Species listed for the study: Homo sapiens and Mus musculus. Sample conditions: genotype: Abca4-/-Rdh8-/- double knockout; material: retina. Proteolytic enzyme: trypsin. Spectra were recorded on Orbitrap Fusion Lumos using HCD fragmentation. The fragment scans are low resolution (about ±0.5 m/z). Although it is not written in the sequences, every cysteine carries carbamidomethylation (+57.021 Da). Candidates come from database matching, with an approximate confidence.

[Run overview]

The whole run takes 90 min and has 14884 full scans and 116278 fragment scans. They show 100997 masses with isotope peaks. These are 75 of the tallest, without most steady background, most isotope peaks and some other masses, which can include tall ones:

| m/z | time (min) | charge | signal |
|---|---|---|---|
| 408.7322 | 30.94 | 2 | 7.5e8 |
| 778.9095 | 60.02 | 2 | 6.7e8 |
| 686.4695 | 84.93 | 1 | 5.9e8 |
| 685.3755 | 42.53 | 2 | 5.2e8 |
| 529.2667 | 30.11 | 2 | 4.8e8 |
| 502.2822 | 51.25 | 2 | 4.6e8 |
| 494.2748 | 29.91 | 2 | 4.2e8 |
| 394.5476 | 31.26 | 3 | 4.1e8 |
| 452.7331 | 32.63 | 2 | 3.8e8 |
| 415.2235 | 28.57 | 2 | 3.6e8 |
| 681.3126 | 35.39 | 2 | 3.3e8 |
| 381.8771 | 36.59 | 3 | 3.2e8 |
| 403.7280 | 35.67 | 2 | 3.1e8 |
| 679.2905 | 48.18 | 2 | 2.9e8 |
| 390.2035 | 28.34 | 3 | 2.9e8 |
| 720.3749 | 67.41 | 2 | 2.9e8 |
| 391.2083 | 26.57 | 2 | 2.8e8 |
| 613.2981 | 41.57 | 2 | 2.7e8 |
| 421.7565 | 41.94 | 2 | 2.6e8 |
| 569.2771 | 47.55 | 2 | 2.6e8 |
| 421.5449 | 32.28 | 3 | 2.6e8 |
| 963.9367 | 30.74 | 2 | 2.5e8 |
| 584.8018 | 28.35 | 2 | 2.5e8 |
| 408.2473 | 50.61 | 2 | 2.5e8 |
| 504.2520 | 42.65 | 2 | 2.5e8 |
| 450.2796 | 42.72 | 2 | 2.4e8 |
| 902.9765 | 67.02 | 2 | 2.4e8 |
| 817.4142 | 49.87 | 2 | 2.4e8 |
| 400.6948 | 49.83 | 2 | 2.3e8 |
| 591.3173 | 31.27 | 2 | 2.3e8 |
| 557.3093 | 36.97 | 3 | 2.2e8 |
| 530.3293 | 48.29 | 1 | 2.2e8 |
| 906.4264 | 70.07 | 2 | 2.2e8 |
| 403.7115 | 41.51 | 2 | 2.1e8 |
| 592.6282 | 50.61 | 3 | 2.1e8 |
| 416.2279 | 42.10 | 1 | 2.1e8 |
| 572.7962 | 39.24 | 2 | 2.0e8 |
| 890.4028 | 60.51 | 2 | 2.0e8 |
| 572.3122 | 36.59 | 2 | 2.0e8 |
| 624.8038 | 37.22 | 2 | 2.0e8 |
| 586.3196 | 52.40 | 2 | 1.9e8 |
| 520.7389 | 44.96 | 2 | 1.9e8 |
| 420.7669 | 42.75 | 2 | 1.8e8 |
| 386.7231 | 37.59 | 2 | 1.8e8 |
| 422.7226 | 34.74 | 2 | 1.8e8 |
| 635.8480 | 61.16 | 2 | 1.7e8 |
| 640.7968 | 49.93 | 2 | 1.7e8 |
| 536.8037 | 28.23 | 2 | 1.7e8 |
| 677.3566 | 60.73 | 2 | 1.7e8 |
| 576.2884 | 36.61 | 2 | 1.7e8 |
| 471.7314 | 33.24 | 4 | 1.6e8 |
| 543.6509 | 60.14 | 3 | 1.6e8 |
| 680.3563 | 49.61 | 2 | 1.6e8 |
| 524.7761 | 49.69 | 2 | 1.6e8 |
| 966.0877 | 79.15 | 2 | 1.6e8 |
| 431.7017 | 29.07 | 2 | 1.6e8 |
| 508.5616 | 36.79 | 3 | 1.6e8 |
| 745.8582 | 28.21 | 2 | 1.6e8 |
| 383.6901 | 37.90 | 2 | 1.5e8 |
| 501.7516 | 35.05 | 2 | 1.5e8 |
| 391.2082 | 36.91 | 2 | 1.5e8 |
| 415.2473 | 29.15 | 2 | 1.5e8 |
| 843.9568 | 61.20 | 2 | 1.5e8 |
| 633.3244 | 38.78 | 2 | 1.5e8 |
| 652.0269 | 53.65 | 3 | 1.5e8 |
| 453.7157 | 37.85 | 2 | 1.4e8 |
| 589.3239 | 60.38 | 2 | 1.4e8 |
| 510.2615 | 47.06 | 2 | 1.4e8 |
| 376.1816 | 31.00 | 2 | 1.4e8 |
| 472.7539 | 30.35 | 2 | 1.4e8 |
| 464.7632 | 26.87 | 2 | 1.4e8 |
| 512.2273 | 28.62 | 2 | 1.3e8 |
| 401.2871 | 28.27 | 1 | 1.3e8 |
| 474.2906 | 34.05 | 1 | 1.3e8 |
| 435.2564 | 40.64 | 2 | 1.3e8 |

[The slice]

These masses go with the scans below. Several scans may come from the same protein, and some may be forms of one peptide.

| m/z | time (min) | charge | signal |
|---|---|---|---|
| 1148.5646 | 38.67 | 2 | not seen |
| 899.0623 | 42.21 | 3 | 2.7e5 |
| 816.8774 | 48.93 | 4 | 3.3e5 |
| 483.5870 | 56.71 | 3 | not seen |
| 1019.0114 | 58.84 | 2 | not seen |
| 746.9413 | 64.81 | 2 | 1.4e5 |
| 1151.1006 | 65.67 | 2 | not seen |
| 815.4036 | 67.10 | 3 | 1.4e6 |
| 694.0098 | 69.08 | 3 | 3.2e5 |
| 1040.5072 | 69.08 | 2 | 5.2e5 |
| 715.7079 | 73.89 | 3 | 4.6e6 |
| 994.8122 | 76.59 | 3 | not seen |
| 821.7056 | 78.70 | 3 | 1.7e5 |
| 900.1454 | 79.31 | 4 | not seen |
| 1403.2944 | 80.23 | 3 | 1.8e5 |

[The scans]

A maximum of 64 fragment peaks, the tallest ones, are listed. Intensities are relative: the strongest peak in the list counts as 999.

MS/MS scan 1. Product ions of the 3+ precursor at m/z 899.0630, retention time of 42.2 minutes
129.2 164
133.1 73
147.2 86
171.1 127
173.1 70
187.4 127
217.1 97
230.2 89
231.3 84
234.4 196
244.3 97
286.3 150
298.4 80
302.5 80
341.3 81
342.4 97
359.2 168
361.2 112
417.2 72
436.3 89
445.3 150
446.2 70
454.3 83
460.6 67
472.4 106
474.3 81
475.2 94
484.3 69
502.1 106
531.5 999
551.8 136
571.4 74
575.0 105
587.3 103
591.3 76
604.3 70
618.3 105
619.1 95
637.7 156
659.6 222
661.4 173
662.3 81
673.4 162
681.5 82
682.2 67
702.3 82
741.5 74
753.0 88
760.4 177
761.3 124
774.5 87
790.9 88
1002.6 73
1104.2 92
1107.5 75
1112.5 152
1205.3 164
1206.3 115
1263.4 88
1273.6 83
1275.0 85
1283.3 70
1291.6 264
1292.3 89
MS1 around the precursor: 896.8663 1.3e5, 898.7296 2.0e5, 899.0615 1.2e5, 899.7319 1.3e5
Ions assigned:
m/z 531.5: y5
m/z 659.6: y6
m/z 234.4: y2
m/z 760.4: y7
m/z 129.2: y1-H2O
m/z 1205.3: y22++
m/z 637.7: y12++
m/z 286.3: b3
m/z 171.1: b2
m/z 502.1: y9++
m/z 472.4: b5
m/z 587.3: b6
m/z 753.0: y14++
m/z 147.2: y1
m/z 1275.0: b24++
m/z 1273.6: y12
m/z 454.3: b5-H2O
m/z 702.3: b7
m/z 1002.6: y9
m/z 417.2: y4-NH3
What it could be: {"IGDGEDDETEECAGDVNQTKPSLSK via the M+1 peak": 0.55, "IGDGEDDETEECAGDVNQ[+0.9840]TKPSLSK": 0.20, "IGDGEDDETEECAGDVN[+0.9840]QTKPSLSK": 0.10}
From: C-Jun-amino-terminal kinase-interacting protein 3 (Mapk8ip3, Q9ESN9)

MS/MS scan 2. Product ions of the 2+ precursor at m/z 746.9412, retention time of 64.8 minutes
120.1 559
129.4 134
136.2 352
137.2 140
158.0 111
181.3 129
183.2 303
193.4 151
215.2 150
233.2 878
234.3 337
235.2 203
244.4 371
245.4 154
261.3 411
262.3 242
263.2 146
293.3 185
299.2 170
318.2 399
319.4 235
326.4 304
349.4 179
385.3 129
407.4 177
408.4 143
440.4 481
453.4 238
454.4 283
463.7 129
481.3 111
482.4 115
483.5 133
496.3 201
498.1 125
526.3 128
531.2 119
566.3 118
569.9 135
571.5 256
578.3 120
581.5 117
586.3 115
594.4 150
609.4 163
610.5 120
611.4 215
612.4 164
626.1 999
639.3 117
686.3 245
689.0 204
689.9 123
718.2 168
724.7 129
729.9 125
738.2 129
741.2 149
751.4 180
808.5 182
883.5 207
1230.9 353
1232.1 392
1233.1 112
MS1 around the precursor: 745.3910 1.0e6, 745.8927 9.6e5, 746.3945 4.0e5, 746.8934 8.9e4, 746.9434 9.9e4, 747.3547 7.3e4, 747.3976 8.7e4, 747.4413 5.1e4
Ions assigned:
m/z 626.1: y11++
m/z 120.1: F immonium
m/z 1230.9: b11
m/z 566.3: b5
What it could be: {"KLPARVFFTLGSR via the M+1 peak": 0.90}
From: 2,4-dienoyl-CoA reductase [(3E)-enoyl-CoA-producing], mitochondrial (DECR1, Q16698, Homo sapiens)

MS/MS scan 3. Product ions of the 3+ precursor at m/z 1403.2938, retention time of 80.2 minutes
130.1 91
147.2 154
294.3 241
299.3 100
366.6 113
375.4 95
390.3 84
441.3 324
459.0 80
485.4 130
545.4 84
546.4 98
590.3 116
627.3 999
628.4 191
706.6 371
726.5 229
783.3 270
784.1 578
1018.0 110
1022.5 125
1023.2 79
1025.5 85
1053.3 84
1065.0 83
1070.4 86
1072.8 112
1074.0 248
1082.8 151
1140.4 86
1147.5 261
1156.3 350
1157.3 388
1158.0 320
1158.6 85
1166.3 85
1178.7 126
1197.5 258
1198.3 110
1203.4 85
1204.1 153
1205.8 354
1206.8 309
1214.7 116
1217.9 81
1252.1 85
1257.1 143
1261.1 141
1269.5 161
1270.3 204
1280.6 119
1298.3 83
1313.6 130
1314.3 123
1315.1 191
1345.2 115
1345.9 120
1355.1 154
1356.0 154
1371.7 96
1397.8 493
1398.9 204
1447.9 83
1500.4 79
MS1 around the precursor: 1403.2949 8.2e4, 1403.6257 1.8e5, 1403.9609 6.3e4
Ions assigned:
m/z 627.3: y5
m/z 1157.3: y10
m/z 1205.8: b22++
m/z 1156.3: b21++
m/z 441.3: y3
m/z 294.3: y2
m/z 726.5: y6
m/z 628.4: y5 isotope
m/z 1269.5: b23++
m/z 147.2: y1
m/z 1355.1: b25++
m/z 1082.8: b20++
m/z 485.4: y8++ or b9-H2O++
m/z 1313.6: y12
m/z 1022.5: y19++
m/z 1345.9: b25-H2O++
m/z 130.1: y1-NH3
m/z 1070.4: y9 or y20-H2O++
m/z 1203.4: b11
m/z 1447.9: b27++
m/z 1298.3: b24++
What it could be: {"DYGPRPDADSESDNSDNNTIFVQGLGEGVSTDQVGEFFK via the M+1 peak": 0.40, "DYGPRPDADSESDNSDNN[+0.9840]TIFVQGLGEGVSTDQVGEFFK": 0.15, "DYGPRPDADSESDNSDN[+0.9840]NTIFVQGLGEGVSTDQVGEFFK": 0.15, "DYGPRPDADSESDN[+0.9840]SDNNTIFVQGLGEGVSTDQVGEFFK": 0.10}
From: TAF15 RNA polymerase II, TATA box binding protein (TBP)-associated factor (Taf15, Q8BQ46)

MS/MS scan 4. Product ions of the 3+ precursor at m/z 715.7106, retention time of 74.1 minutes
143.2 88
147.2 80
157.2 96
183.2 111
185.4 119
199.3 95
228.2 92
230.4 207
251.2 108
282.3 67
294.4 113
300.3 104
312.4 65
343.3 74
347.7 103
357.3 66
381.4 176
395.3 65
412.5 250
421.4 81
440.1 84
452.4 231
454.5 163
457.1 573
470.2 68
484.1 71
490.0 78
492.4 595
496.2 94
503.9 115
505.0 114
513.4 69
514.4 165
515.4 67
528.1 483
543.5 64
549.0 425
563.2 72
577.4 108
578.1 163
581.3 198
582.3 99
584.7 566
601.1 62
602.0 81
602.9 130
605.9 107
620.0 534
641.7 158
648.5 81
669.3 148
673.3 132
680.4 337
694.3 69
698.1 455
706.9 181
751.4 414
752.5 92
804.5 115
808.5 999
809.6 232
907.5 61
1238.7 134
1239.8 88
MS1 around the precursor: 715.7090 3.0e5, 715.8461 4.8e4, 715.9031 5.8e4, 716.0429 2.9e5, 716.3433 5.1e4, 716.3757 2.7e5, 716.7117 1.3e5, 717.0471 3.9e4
Ions assigned:
m/z 808.5: y8
m/z 584.7: b12++
m/z 620.0: b13++
m/z 698.1: b15++
m/z 549.0: b11++
m/z 751.4: y7
m/z 680.4: y6
m/z 809.6: y8 isotope
m/z 452.4: y4
m/z 581.3: y5
m/z 381.4: y3
m/z 454.5: y9++
m/z 669.3: b14++
m/z 1238.7: b13
m/z 294.4: y2
m/z 582.3: y5 isotope
m/z 157.2: a2
m/z 496.2: b5
m/z 752.5: y7 isotope
m/z 1239.8: b13 isotope
m/z 147.2: y1
m/z 490.0: y10++
m/z 513.4: b10++
m/z 282.3: b3
m/z 395.3: b4
m/z 907.5: y9
What it could be: {"LAPITSDPTEAAAVGAVEASFK": 0.99}
From: Pyruvate kinase PKM (Pkm, P52480)

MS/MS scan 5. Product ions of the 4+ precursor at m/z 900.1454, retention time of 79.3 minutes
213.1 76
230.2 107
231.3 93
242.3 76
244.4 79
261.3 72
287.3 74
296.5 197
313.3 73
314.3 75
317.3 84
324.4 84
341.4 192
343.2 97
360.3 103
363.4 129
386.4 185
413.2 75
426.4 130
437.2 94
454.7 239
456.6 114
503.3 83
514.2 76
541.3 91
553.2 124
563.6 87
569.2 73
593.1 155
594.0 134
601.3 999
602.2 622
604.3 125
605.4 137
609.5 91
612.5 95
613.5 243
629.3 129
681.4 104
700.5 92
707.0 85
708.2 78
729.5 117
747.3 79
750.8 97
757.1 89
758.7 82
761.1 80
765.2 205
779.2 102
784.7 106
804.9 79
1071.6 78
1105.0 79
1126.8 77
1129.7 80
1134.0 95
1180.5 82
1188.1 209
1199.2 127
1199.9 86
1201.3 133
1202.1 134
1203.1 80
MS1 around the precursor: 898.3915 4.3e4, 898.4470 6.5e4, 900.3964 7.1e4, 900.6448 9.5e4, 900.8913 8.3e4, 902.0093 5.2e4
Ions assigned:
m/z 1188.1: b23++
m/z 341.4: b4
m/z 363.4: y3
m/z 612.5: y11++
m/z 1129.7: y21++
m/z 747.3: y7-H2O
m/z 244.4: y2-H2O
m/z 313.3: a4
What it could be: {"LGLGIDEDDPTVDDTSAAVTEEMPPLEGDDDTSR with a sodium ion in place of a proton (+21.982 Da) (unlocalised)": 0.40}
From: Heat shock protein HSP 90-alpha (Hsp90aa1, P07901), if the peptide is right

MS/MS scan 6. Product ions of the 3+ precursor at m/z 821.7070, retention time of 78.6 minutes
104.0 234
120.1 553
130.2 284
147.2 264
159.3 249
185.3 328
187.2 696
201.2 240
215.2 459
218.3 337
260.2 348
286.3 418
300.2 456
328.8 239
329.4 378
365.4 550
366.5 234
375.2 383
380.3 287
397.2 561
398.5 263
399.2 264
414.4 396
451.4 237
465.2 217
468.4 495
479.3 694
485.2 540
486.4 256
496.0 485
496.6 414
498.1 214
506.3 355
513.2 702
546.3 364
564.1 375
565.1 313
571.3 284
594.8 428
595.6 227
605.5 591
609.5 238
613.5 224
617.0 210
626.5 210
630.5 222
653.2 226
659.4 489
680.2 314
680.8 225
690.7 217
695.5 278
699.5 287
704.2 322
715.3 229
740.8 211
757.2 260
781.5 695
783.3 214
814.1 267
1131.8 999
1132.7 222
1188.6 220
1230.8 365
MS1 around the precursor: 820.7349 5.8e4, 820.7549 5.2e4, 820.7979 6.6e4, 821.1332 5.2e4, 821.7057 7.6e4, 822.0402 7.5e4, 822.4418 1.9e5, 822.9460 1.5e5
Ions assigned:
m/z 187.2: a2
m/z 781.5: y7
m/z 120.1: F immonium
m/z 365.4: y3
m/z 215.2: b2
m/z 329.4: b3
m/z 218.3: y2
m/z 704.2: b13++
m/z 699.5: b6
m/z 130.2: y1-NH3
m/z 147.2: y1
m/z 159.3: W immonium
m/z 201.2: y2-NH3
m/z 451.4: b8++
m/z 104.0: M immonium
m/z 630.5: b12-H2O++
m/z 1188.6: b11-H2O
m/z 465.2: y8++
What it could be: {"TINPWSDSSMSAEEFTDTVFAK": 0.99}
From: Guanylyl cyclase-activating protein 1 (Guca1a, P43081)

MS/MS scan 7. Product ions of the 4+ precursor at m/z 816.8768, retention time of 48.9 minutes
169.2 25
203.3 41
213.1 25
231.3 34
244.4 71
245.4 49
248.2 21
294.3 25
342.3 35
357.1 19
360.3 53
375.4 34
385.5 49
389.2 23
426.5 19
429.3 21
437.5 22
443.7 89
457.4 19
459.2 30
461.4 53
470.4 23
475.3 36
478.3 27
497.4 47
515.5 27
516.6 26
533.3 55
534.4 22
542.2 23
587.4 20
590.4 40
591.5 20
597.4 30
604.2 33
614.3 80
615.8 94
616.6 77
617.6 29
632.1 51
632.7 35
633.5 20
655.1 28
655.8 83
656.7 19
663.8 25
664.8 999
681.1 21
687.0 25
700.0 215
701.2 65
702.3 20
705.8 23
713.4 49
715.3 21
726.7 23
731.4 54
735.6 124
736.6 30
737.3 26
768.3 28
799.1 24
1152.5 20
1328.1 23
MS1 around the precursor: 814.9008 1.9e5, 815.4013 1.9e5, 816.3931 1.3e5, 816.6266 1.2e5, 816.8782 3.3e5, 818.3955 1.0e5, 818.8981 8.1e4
Ions assigned:
m/z 664.8: y12++
m/z 700.0: y13++
m/z 735.6: y6-H2O or y14++
m/z 615.8: y11++
m/z 655.8: y12-H2O++
m/z 614.3: b7-H2O
m/z 533.3: b6
m/z 731.4: b8
m/z 385.5: y3
m/z 375.4: b4
m/z 231.3: y2-NH3
m/z 597.4: y5
m/z 1328.1: y12
m/z 534.4: b6 isotope
m/z 248.2: y2
m/z 1152.5: y21++
What it could be: {"GSETSAVVTEEDDDDEDAAPPVIAPRPDHTK via the M+1 peak": 0.85}
From: Serine/threonine-protein kinase PAK 2 (Pak2, Q8CIN4)

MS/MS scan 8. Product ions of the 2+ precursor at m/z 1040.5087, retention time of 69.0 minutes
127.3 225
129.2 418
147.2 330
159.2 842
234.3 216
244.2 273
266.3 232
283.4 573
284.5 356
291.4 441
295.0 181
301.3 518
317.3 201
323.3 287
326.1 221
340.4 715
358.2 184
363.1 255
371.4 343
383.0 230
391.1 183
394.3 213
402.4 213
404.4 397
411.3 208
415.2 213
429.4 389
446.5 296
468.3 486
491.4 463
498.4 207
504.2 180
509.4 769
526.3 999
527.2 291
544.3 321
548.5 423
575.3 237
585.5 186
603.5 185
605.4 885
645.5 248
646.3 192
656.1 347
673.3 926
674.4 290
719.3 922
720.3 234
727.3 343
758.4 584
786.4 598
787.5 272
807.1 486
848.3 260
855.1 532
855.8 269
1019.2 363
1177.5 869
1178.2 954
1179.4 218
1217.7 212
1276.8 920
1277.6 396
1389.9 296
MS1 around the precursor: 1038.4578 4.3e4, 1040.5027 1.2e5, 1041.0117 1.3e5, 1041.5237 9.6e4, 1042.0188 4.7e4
Ions assigned:
m/z 526.3: b5-H2O
m/z 673.3: b6-H2O
m/z 719.3: y8
m/z 1276.8: y13
m/z 605.4: y7
m/z 1177.5: y12
m/z 786.4: b7-H2O
m/z 283.4: b2-H2O
m/z 301.3: b2
m/z 491.4: y5
m/z 291.4: y3
m/z 548.5: y6
m/z 129.2: y1-H2O
m/z 404.4: y4
m/z 1277.6: y13 isotope
m/z 429.4: b4
m/z 147.2: y1
m/z 544.3: b5
m/z 1389.9: y14
m/z 848.3: y9
m/z 720.3: y8 isotope
m/z 234.3: y2
m/z 411.3: b4-H2O
m/z 358.2: b3
What it could be: {"EK[+43.0058]GADFLVTEVENGGSLGSK": 0.90}
From: Pyruvate kinase PKM (Pkm, P52480)

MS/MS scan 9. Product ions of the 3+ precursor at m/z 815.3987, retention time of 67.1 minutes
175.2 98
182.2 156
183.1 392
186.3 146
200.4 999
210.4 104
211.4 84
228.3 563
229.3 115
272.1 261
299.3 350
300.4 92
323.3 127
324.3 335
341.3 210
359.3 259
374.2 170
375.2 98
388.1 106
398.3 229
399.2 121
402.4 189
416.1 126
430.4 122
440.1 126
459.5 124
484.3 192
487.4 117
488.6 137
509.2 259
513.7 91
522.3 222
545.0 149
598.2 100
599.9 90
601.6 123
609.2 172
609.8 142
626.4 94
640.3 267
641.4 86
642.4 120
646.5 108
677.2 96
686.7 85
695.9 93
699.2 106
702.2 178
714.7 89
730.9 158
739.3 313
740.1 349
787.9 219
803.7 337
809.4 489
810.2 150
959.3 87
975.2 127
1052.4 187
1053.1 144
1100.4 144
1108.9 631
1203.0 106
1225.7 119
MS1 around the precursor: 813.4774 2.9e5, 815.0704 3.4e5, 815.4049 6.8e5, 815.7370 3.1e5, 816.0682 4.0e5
Ions assigned:
m/z 200.4: a2
m/z 1108.9: y20++
m/z 228.3: b2
m/z 809.4: precursor-H2O+++
m/z 740.1: y20+++
m/z 803.7: y7
m/z 324.3: b3-NH3
m/z 640.3: b6-H2O or y17+++
m/z 272.1: y2
m/z 359.3: y3
m/z 398.3: b4
m/z 522.3: y4
m/z 787.9: y14++
m/z 341.3: b3
m/z 402.4: y7++
m/z 1052.4: y19++
m/z 702.2: y19+++
m/z 609.2: y5
m/z 545.0: y10++
m/z 323.3: b3-H2O
m/z 601.6: y11++
m/z 175.2: y1
What it could be: {"QVLGQ[+0.9840]MVIDEELLGDGHSYSPR": 0.90}
From: Proteasome subunit beta type-4 (Psmb4, P99026)

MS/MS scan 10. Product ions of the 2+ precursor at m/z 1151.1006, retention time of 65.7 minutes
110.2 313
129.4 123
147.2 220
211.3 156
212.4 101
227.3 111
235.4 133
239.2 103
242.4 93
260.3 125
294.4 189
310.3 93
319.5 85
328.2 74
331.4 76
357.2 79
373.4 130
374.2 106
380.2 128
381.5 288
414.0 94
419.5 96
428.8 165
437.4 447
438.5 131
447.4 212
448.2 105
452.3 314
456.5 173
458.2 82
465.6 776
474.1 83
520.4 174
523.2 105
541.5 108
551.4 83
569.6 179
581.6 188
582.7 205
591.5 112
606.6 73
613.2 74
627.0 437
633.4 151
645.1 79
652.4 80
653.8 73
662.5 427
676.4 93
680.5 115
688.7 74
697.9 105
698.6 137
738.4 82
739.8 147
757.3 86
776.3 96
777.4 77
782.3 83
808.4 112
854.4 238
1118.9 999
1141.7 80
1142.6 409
Relative to scan 4, this peptide measures about 156.08 Da heavier. The peaks in common include that scan's y1, y2, y3, y4, y5, y6 and y8. Shifted by that mass, divided by the ion's charge: that scan's b4 to 551.4 (b5 here), b5 to 652.4 (b6 here), b11++ to 627.0 (b12++ here), b15++ to 776.3 (b16++ here).
Ions assigned:
m/z 627.0: b12++
m/z 662.5: b13++ or y6-H2O
m/z 1142.6: precursor-H2O++
m/z 452.3: y4
m/z 381.5: y3
m/z 854.4: b8
m/z 147.2: y1
m/z 294.4: y2
m/z 581.6: y5
m/z 739.8: b7
m/z 129.4: a1 or y1-H2O
m/z 680.5: y6
m/z 808.4: y8
m/z 776.3: b16++
m/z 242.4: a2
m/z 551.4: b5
m/z 782.3: y16++
m/z 652.4: b6
What it could be: {"RLAPITSDPTEAAAVGAVEASFK": 0.90}
From: Pyruvate kinase PKM (Pkm, P52480)

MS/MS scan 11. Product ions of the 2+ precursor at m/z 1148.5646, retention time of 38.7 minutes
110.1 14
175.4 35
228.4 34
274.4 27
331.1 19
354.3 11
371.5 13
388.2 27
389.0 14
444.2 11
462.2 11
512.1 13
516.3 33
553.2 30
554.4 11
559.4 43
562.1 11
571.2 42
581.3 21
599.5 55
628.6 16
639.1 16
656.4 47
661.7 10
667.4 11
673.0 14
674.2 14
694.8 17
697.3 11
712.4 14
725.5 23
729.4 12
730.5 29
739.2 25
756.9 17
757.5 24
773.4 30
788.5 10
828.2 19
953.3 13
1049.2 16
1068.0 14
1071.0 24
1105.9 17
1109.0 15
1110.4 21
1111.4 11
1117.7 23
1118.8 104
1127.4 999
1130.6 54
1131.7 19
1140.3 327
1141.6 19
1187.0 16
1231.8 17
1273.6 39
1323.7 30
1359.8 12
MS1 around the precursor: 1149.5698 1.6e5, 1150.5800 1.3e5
Ions assigned:
m/z 599.5: b5
m/z 656.4: b6
m/z 559.4: y4
m/z 571.2: a5
m/z 1273.6: y10
m/z 175.4: y1
m/z 228.4: b2
m/z 773.4: y6
m/z 1323.7: b11
m/z 388.2: y3
m/z 274.4: y2
m/z 739.2: b7-H2O
m/z 757.5: b7
m/z 581.3: b5-H2O
What it could be: {"LNFSHGTHEYHAETIK[+43.0058]NVR": 0.75}
From: Pyruvate kinase PKM (Pkm, P52480), if the peptide is right

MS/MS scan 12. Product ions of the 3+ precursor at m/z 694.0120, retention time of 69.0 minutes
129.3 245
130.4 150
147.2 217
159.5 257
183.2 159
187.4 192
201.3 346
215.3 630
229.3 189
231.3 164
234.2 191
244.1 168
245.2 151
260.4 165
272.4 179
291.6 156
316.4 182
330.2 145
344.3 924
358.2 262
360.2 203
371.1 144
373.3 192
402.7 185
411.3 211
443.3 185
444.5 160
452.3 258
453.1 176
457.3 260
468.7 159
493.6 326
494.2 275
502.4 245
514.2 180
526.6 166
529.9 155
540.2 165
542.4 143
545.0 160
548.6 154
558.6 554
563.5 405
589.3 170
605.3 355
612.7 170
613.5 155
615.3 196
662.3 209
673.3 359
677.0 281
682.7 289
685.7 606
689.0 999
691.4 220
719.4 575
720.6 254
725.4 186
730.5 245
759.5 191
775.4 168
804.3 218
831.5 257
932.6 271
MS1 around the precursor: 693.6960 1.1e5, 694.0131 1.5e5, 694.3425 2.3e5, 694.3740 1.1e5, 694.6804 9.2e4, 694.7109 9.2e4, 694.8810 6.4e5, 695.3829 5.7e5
The same neutral mass as scan 8, in a different charge state and at about the same time. Shared peaks include scan 8's b3, y1, y2, y7 and y8.
Ions assigned:
m/z 215.3: b4++
m/z 719.4: y8
m/z 558.6: b10-H2O++
m/z 673.3: b6-H2O
m/z 605.3: y7
m/z 358.2: b3
m/z 452.3: b8++
m/z 691.4: b6
m/z 804.3: b7
m/z 147.2: y1
m/z 411.3: b4-H2O
m/z 234.2: y2
m/z 402.7: b7++
m/z 589.3: y12++
m/z 330.2: a3
What it could be: {"EK[+43.0058]GADFLVTEVENGGSLGSK": 0.85}
From: Pyruvate kinase PKM (Pkm, P52480)

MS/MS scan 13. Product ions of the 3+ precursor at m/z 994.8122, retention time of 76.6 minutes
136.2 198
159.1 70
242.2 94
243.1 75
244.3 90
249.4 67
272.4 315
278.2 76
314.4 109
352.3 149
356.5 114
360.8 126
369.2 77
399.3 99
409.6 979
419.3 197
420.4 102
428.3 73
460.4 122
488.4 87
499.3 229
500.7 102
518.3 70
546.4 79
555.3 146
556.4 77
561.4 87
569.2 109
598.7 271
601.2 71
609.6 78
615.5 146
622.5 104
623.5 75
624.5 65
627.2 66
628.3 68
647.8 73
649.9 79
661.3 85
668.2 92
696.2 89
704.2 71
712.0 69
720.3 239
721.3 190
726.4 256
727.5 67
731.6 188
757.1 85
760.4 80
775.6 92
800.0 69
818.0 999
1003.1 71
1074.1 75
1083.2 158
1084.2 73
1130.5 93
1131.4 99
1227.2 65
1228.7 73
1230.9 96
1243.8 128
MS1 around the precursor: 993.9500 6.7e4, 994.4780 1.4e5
Ions assigned:
m/z 818.0: b9
m/z 409.6: b9++
m/z 272.4: y2
m/z 136.2: Y immonium
m/z 1083.2: y19++
m/z 555.3: y4
m/z 356.5: y5++
m/z 369.2: y3
m/z 278.2: y4++
m/z 1074.1: y19-H2O++
What it could be: {"EGALSSESGASSSSYSGESLRELRWPPR": 0.60}
From: Coiled-coil domain-containing protein 177 (CCDC177, Q9NQR7, Homo sapiens), if the peptide is right

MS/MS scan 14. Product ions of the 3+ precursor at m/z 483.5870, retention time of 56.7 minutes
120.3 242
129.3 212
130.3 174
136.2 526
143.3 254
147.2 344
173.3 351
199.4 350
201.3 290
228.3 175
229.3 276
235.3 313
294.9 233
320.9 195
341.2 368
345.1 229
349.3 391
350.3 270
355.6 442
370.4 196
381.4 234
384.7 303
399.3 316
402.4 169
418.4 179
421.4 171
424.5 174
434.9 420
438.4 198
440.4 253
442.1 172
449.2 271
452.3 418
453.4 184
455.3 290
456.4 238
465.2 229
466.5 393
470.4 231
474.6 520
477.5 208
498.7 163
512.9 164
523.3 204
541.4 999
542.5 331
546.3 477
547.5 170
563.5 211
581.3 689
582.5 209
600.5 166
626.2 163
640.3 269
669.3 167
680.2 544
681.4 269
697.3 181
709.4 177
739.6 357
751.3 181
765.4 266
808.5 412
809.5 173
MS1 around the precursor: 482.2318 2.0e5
Ions assigned:
m/z 541.4: b6
m/z 452.3: y4
m/z 349.3: b8++
m/z 341.2: b4
m/z 147.2: y1
m/z 542.5: b6 isotope
m/z 640.3: b7
m/z 120.3: F immonium
m/z 470.4: b5
m/z 523.3: y5
m/z 320.9: b7++
m/z 697.3: b8
m/z 228.3: b3
What it could be: {"AGVIEAVGDNASAFK": 0.99}
From: Quinone oxidoreductase (CRYZ, Q08257, Homo sapiens)

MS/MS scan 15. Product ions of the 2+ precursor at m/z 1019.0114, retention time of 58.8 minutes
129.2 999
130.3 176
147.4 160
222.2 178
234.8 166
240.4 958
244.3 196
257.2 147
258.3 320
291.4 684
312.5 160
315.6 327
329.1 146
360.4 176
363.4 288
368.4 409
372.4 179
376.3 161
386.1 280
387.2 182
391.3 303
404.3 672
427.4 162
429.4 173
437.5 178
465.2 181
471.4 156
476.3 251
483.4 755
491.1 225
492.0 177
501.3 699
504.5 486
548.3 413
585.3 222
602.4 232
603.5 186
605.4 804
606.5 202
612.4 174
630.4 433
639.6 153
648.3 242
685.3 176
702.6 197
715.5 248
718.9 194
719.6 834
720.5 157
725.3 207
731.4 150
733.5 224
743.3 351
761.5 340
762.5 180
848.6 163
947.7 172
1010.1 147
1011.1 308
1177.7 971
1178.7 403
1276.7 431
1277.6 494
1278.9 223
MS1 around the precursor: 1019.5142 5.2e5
Relative to scan 8, the neutral mass is about 42.99 Da lighter. The peaks in common include scan 8's y3, y4, y6, y7, y8, y9, y12 and y13. Moved by the same mass: that scan's b2 to 258.3, b4 to 386.1, b5 to 501.3.
Ions assigned:
m/z 129.2: y1-H2O
m/z 1177.7: y12
m/z 240.4: b2-H2O
m/z 719.6: y8
m/z 605.4: y7
m/z 483.4: b5-H2O
m/z 501.3: b5
m/z 291.4: y3
m/z 404.3: y4
m/z 630.4: b6-H2O
m/z 1276.7: y13
m/z 548.3: y6
m/z 368.4: b4-H2O
m/z 1178.7: y12 isotope
m/z 743.3: b7-H2O
m/z 761.5: b7
m/z 258.3: b2
m/z 386.1: b4
m/z 648.3: b6
m/z 733.5: a7
m/z 606.5: y7 isotope
m/z 762.5: b7 isotope
m/z 947.7: y10
m/z 848.6: y9
m/z 147.4: y1
m/z 720.5: y8 isotope
m/z 1010.1: precursor-H2O++
What it could be: {"EKGADFLVTEVENGGSLGSK": 0.99}
From: Pyruvate kinase PKM (Pkm, P52480)

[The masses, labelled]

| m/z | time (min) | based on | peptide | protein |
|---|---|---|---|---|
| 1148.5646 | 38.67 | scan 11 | LNFSHGTHEYHAETIK[+43.0058]NVR (uncertain) | Pkm, if the peptide is right |
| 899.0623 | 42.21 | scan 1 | IGDGEDDETEECAGDVNQTKPSLSK via the M+1 peak (modification uncertain) | Mapk8ip3 |
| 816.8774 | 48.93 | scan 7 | GSETSAVVTEEDDDDEDAAPPVIAPRPDHTK via the M+1 peak | Pak2 |
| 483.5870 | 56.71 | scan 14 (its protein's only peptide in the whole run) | AGVIEAVGDNASAFK | CRYZ (rests on one peptide) |
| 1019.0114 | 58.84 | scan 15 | EKGADFLVTEVENGGSLGSK | Pkm |
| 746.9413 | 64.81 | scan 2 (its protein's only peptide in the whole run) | KLPARVFFTLGSR via the M+1 peak | DECR1 (rests on one peptide) |
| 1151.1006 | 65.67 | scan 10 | RLAPITSDPTEAAAVGAVEASFK | Pkm |
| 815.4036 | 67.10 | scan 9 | QVLGQ[+0.9840]MVIDEELLGDGHSYSPR | Psmb4 |
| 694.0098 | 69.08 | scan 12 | EK[+43.0058]GADFLVTEVENGGSLGSK | Pkm |
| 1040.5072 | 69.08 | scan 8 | EK[+43.0058]GADFLVTEVENGGSLGSK | Pkm |
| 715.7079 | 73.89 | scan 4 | LAPITSDPTEAAAVGAVEASFK | Pkm |
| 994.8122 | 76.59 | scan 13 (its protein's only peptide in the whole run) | EGALSSESGASSSSYSGESLRELRWPPR (uncertain) | CCDC177, if the peptide is right (rests on one peptide) |
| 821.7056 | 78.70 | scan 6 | TINPWSDSSMSAEEFTDTVFAK | Guca1a |
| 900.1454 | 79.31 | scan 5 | LGLGIDEDDPTVDDTSAAVTEEMPPLEGDDDTSR and a sodium ion in place of a proton (+21.982 Da), position not fixed by the fragments (only a guess) | Hsp90aa1, if the peptide is right |
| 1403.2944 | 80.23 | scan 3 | DYGPRPDADSESDNSDNNTIFVQGLGEGVSTDQVGEFFK via the M+1 peak (modification uncertain) | Taf15 |

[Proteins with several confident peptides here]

- Scans 4, 8, 10, 12 and 15: 3 peptides of Pyruvate kinase PKM (Pkm, P52480). These scans cover residues 187-206 and 400-422 of its 531 residues. Scan 11 may belong here too.